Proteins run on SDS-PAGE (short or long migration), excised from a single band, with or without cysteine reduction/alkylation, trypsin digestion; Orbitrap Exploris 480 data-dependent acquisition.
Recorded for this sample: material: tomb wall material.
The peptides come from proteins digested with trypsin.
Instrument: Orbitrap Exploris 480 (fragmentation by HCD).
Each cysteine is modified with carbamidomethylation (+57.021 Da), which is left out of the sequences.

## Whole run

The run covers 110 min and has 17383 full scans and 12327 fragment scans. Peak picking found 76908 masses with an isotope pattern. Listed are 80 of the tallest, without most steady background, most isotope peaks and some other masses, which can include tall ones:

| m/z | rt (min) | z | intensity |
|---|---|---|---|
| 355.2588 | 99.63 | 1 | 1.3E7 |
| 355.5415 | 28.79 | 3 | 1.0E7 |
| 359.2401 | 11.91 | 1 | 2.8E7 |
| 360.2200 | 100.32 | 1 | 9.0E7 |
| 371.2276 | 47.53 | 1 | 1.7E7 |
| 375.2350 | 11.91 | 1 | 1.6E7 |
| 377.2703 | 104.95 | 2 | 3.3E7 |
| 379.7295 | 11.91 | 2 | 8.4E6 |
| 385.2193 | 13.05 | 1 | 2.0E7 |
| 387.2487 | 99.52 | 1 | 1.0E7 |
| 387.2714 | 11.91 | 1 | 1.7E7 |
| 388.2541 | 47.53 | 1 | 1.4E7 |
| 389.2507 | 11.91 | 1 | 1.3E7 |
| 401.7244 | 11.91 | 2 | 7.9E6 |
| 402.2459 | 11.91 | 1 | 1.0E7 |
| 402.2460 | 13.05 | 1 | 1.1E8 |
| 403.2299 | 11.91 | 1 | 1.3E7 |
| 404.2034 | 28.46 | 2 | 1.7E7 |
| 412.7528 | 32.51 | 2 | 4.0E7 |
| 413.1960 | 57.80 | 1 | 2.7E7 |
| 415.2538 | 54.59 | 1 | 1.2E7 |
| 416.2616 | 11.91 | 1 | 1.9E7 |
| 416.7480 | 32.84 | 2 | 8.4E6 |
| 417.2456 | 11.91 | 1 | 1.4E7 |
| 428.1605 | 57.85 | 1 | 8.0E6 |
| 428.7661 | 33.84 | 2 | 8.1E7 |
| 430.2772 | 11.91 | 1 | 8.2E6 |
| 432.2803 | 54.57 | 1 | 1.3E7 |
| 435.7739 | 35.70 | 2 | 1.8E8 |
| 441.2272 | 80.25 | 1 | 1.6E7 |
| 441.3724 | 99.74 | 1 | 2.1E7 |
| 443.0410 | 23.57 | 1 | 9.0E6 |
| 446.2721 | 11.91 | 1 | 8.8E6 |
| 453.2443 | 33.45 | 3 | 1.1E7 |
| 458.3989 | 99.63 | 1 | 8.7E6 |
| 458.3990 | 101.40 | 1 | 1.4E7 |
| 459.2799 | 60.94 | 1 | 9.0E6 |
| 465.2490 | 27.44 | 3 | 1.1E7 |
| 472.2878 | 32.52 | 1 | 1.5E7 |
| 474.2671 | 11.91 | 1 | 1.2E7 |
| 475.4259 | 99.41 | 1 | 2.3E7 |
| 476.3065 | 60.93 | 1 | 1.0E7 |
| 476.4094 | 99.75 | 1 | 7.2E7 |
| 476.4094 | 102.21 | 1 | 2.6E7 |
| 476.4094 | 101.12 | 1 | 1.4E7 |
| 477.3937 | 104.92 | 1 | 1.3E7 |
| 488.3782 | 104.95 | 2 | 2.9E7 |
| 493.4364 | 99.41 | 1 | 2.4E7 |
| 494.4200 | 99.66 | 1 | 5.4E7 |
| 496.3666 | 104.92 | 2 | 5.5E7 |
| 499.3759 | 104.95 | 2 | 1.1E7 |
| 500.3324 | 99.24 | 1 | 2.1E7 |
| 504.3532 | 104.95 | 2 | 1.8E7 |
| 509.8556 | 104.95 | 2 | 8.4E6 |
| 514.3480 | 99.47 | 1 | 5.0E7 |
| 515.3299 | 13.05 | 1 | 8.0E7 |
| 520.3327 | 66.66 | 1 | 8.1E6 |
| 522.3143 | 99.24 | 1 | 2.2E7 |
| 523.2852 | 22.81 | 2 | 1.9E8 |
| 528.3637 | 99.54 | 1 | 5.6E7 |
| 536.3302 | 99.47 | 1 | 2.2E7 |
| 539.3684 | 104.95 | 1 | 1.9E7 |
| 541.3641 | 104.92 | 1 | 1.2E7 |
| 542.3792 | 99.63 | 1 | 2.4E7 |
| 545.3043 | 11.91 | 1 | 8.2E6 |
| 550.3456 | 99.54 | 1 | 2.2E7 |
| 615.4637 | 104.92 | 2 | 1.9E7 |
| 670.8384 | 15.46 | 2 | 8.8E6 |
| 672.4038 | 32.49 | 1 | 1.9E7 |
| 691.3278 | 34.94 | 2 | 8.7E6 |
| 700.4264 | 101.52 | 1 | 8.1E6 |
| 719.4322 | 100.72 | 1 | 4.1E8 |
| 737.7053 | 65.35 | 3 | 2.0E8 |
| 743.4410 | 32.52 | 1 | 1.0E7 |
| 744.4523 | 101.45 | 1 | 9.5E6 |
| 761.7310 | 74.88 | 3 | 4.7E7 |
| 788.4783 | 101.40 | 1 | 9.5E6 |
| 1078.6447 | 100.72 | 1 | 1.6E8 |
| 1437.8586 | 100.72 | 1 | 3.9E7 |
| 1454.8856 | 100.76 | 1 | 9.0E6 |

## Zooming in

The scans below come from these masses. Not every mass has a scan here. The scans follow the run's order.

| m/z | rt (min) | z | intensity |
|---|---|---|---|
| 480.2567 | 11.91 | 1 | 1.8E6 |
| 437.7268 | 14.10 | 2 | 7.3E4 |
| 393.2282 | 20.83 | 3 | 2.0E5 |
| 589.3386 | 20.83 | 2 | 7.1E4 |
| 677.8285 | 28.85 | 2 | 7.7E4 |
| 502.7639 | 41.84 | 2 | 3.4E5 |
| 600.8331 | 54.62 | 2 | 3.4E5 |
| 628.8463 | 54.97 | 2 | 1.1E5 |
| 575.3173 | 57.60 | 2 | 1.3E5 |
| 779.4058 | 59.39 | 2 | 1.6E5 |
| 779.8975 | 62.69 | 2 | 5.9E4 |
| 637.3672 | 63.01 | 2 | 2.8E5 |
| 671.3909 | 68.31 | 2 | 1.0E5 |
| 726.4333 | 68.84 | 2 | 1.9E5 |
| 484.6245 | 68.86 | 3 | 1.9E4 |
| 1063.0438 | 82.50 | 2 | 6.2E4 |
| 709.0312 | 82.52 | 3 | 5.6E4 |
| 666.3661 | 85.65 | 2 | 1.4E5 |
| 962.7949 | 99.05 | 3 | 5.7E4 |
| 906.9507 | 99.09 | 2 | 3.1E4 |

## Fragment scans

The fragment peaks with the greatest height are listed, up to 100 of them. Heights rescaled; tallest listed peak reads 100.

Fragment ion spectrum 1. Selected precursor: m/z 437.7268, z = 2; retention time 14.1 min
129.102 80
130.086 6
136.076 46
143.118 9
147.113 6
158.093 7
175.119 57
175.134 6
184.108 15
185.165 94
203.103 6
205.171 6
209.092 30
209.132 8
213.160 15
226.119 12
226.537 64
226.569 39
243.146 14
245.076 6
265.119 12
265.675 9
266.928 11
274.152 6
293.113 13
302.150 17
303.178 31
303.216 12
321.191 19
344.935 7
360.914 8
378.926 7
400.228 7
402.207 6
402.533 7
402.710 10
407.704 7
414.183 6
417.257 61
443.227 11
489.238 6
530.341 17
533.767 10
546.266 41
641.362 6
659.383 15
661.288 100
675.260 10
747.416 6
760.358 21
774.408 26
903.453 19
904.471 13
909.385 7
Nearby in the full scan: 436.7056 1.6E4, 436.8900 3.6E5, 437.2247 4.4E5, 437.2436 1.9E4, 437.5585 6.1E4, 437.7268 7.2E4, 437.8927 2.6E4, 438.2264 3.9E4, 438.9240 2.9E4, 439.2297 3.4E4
Annotation: 158.093 = y1-NH3 | 175.119 = y1 | 185.165 = a2 | 213.160 = b2 | 265.119 = y6-NH3++ | 303.178 = y3 | 489.238 = y5 | 546.266 = y6 | 661.288 = y7 | 760.358 = y8
Ranked matches:
1) LVDGADAGR with an M+1 precursor, 0.60
2) IVDGADAGR with an M+1 precursor, 0.40
I/L variants: identical fragment masses.

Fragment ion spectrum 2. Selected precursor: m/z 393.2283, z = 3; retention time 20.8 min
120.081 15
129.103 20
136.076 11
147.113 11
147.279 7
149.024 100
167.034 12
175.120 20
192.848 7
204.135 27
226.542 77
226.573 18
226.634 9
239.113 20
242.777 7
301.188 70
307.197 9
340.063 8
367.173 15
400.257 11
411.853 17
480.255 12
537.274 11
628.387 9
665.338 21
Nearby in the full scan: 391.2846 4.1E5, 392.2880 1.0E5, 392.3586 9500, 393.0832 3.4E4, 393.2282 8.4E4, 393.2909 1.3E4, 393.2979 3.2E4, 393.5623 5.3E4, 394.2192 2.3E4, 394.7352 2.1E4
Annotation: 129.103 = y1-H2O | 147.113 = y1 | 204.135 = y2 | 239.113 = b2 | 301.188 = y3 | 367.173 = b3 | 400.257 = y4 | 480.255 = b4 | 537.274 = b5 | 665.338 = b6
Ranked matches:
1) THQIGQIVPGK, 0.99

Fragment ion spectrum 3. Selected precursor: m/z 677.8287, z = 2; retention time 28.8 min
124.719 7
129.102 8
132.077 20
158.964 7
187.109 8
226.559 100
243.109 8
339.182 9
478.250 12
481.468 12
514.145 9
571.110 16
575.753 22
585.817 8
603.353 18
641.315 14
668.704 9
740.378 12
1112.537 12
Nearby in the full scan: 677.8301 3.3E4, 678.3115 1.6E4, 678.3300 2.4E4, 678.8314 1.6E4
Annotation: 129.102 = y1-H2O | 243.109 = b2 | 478.250 = y4 | 641.315 = y5 | 740.378 = y6 | 1112.537 = y10
Ranked matches:
1) NQGDSLVYTTEK, 0.90

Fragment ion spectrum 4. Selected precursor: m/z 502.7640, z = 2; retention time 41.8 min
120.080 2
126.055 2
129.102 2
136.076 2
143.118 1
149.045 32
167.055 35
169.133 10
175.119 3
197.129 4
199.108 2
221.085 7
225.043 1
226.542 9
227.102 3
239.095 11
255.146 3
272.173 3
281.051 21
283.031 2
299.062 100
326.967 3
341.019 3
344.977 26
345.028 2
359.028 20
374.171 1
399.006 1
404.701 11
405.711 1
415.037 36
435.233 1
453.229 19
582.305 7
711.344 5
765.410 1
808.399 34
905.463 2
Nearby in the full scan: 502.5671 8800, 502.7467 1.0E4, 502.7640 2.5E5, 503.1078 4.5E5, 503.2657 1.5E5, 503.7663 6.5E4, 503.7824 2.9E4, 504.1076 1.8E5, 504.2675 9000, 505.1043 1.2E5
Annotation: 120.080 = Imm-F | 136.076 = Imm-Y | 169.133 = a2 | 175.119 = y1 | 197.129 = b2 | 255.146 = y2-NH3 | 272.173 = y2 | 374.171 = internal PEF | 404.701 = y6++ | 435.233 = y3 | 453.229 = y7++ | 582.305 = y4 | 711.344 = y5 | 808.399 = y6 | 905.463 = y7
Ranked matches:
1) VPPEFYPR, 0.99

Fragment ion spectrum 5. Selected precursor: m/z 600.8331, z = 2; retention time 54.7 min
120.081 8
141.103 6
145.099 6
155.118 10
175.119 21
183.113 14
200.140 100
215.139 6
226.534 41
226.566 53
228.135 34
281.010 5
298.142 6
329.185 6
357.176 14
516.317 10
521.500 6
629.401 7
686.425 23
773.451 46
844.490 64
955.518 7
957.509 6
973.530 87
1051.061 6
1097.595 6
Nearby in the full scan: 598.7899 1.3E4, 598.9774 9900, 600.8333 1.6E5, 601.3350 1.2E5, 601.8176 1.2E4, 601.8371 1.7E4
Annotation: 175.119 = y1 | 200.140 = a2 | 228.135 = b2 | 329.185 = a3 | 357.176 = b3 | 516.317 = y4 | 629.401 = y5 | 686.425 = y6 | 773.451 = y7 | 844.490 = y8 | 955.518 = y9-H2O | 973.530 = y9
Ranked matches:
1) NLEASGLLVER, 0.99

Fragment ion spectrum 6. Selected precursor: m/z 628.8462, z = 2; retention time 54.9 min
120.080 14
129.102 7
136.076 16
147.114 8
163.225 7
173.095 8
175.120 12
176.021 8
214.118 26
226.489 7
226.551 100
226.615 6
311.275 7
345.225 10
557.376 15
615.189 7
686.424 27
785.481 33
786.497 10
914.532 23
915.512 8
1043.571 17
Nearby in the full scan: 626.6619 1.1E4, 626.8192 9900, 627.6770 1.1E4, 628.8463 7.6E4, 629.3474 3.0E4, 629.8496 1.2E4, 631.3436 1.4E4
Annotation: none
Ranked matches: unassigned

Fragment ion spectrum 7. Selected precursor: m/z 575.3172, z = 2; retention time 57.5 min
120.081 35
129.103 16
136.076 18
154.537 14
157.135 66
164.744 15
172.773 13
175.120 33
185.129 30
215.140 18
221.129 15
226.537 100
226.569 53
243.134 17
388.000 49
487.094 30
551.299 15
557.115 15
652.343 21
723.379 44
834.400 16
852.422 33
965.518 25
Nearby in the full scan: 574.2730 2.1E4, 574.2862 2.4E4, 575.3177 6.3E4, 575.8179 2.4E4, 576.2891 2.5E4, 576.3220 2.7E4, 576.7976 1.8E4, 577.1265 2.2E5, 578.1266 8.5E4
Annotation: 120.081 = Imm-F | 157.135 = a2 | 175.120 = y1 | 185.129 = b2 | 215.140 = internal LE-CO | 243.134 = internal LE | 551.299 = y5 | 652.343 = y6 | 723.379 = y7 | 852.422 = y8
Ranked matches:
1) ALLEATAFGTR, 0.99

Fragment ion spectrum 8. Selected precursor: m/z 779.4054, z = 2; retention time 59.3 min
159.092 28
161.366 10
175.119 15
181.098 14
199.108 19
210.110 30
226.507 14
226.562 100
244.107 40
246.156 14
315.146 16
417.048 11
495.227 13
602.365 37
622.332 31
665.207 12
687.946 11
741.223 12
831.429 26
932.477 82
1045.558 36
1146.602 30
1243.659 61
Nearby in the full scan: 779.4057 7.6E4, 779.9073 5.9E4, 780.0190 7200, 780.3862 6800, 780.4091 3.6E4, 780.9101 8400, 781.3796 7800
Annotation: 159.092 = Imm-W | 175.119 = y1 | 181.098 = internal PT-H2O | 199.108 = internal PT | 244.107 = b2 | 246.156 = y2 | 315.146 = b3 | 495.227 = b5-H2O | 602.365 = y6 | 622.332 = y12++ | 831.429 = y8 | 932.477 = y9 | 1045.558 = y10 | 1146.602 = y11 | 1243.659 = y12
Ranked matches:
1) WGAPTITNDGVTVAR, 0.99

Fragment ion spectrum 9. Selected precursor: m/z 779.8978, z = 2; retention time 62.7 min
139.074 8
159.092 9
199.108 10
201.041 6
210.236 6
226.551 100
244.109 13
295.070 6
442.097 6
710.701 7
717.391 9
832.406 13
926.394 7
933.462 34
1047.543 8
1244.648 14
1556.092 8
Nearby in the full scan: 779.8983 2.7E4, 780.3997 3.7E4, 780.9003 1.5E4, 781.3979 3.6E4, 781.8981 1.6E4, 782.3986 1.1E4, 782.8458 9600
Relative to scan 8, this peptide measures about 0.98 Da heavier. Shared peaks include that scan's b2. Moved by the same mass: scan 8's y8 to 832.406, y9 to 933.462, y12 to 1244.648.
Annotation: 159.092 = Imm-W | 244.109 = b2 | 717.391 = y7 | 832.406 = y8 | 933.462 = y9 | 1244.648 = y12
Ranked matches:
1) WGAPTITN[Deamidated]DGVTVAR, 0.90

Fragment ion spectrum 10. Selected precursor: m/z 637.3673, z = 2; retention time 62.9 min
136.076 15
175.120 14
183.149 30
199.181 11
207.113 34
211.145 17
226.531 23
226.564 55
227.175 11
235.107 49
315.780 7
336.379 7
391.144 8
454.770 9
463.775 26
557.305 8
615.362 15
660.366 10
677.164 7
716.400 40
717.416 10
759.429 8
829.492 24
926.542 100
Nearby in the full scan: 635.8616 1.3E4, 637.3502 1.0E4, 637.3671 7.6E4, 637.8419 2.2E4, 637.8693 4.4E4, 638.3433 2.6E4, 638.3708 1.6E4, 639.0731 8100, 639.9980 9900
Annotation: 136.076 = Imm-Y | 175.120 = y1 | 183.149 = internal LP-CO | 207.113 = a2 | 211.145 = internal LP | 235.107 = b2 | 454.770 = y8-H2O++ | 463.775 = y8++ | 716.400 = y6 | 829.492 = y7 | 926.542 = y8
Ranked matches:
1) YALPIDNKAIR, 0.99

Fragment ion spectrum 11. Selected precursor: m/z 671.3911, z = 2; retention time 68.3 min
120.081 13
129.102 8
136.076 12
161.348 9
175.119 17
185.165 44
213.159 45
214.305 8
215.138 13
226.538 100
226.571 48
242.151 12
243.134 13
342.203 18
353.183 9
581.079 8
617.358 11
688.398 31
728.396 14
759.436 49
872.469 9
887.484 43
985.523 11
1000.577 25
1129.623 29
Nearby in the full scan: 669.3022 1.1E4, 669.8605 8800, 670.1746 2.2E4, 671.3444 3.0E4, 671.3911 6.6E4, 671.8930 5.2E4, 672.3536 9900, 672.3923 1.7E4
Annotation: 175.119 = y1 | 185.165 = a2 | 213.159 = b2 | 215.138 = internal LE-CO | 242.151 = internal LQ | 243.134 = internal LE | 342.203 = b3 | 617.358 = y5 | 688.398 = y6 | 759.436 = y7 | 887.484 = y8 | 1000.577 = y9 | 1129.623 = y10
Ranked matches:
1) VLELQAATVLER, 0.99

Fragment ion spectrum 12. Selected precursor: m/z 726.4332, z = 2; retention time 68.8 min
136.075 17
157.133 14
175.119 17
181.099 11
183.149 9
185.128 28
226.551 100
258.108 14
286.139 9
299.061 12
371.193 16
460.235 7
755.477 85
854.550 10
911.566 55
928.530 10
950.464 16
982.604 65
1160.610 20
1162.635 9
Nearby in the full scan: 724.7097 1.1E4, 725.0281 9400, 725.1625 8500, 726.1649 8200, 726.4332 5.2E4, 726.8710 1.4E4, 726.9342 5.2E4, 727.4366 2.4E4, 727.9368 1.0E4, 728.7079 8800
Annotation: 157.133 = a2 | 175.119 = y1 | 185.128 = b2 | 258.108 = internal AAD | 286.139 = internal ADV | 371.193 = b4 | 755.477 = y7 | 854.550 = y8 | 911.566 = y9 | 982.604 = y10
Ranked matches:
1) LAADVAGVPTVIIGR, 0.99

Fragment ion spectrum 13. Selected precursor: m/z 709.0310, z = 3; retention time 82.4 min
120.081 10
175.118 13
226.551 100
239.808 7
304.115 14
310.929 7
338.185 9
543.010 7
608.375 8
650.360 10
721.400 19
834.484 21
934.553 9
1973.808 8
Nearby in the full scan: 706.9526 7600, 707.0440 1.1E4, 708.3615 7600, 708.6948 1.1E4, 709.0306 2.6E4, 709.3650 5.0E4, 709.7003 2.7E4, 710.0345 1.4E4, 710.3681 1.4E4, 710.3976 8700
Annotation: 175.118 = y1 | 304.115 = b3 | 338.185 = y2 | 650.360 = y5 | 721.400 = y6 | 834.484 = y7
Ranked matches:
1) TSDIAGDGTTTATVLAQAIYR, 0.90

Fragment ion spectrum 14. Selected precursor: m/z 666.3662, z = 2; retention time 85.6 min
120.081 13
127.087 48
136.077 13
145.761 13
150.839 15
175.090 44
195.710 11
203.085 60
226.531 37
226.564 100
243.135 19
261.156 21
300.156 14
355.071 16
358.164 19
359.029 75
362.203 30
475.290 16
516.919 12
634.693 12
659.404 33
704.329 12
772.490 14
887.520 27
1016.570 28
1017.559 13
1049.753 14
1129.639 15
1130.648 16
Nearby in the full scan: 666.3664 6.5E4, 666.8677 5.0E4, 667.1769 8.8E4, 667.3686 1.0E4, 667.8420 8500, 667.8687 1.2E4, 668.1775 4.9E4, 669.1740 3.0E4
Annotation: 175.090 = a2 | 203.085 = b2 | 261.156 = y3 | 300.156 = internal DIA | 358.164 = internal LED | 362.203 = y4 | 475.290 = y5 | 659.404 = y7 | 772.490 = y8 | 887.520 = y9 | 1016.570 = y10 | 1129.639 = y11 | 1130.648 = y11 isotope
Ranked matches:
1) AMLEDIAILTGGK, 0.65
2) AMLEDLAILTGGK, 0.30
I/L variants: identical fragment masses.

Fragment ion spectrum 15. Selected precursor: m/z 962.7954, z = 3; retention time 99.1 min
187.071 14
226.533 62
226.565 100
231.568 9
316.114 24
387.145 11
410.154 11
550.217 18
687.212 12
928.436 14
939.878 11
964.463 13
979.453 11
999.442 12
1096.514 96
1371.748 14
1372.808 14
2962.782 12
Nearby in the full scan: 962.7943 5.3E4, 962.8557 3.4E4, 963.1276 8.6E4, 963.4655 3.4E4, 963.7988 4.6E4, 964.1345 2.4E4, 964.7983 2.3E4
Annotation: 187.071 = b2 | 316.114 = b3 | 387.145 = b4 | 550.217 = b5 | 999.442 = y8 | 1096.514 = y9
Ranked matches:
1) DAEAYLGEEITDAVITVPAYFEDAQR, 0.60

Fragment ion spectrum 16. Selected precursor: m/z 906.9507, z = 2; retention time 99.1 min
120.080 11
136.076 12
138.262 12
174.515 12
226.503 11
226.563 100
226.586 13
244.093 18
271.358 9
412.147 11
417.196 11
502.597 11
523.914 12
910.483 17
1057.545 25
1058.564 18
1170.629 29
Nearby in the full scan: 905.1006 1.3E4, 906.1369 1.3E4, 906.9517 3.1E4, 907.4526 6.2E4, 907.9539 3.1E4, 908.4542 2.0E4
Annotation: 120.080 = Imm-F | 244.093 = b2 | 412.147 = b4-NH3 | 910.483 = y7 | 1057.545 = y8 | 1170.629 = y9
Ranked matches:
1) DQGQDVLFFVDNIFR, 0.90

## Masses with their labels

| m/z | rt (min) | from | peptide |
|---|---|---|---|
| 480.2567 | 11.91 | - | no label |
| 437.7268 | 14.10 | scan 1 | LVDGADAGR with an M+1 precursor (I or L uncertain) |
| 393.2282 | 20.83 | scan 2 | THQIGQIVPGK |
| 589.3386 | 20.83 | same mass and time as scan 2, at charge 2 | THQIGQIVPGK |
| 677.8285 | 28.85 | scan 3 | NQGDSLVYTTEK |
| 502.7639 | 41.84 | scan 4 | VPPEFYPR |
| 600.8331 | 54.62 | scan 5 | NLEASGLLVER |
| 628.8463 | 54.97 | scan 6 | no label |
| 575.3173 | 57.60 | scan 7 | ALLEATAFGTR |
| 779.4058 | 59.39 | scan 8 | WGAPTITNDGVTVAR |
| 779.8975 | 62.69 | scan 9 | WGAPTITN[Deamidated]DGVTVAR |
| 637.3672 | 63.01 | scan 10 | YALPIDNKAIR |
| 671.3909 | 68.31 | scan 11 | VLELQAATVLER |
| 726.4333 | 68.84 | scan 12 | LAADVAGVPTVIIGR |
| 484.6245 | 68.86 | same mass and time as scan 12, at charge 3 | LAADVAGVPTVIIGR |
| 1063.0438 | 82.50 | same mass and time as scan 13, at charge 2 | TSDIAGDGTTTATVLAQAIYR |
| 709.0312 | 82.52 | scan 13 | TSDIAGDGTTTATVLAQAIYR |
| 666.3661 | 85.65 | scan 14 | AMLEDIAILTGGK (I or L uncertain) |
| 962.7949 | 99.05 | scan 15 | DAEAYLGEEITDAVITVPAYFEDAQR (uncertain) |
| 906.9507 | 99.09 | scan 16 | DQGQDVLFFVDNIFR |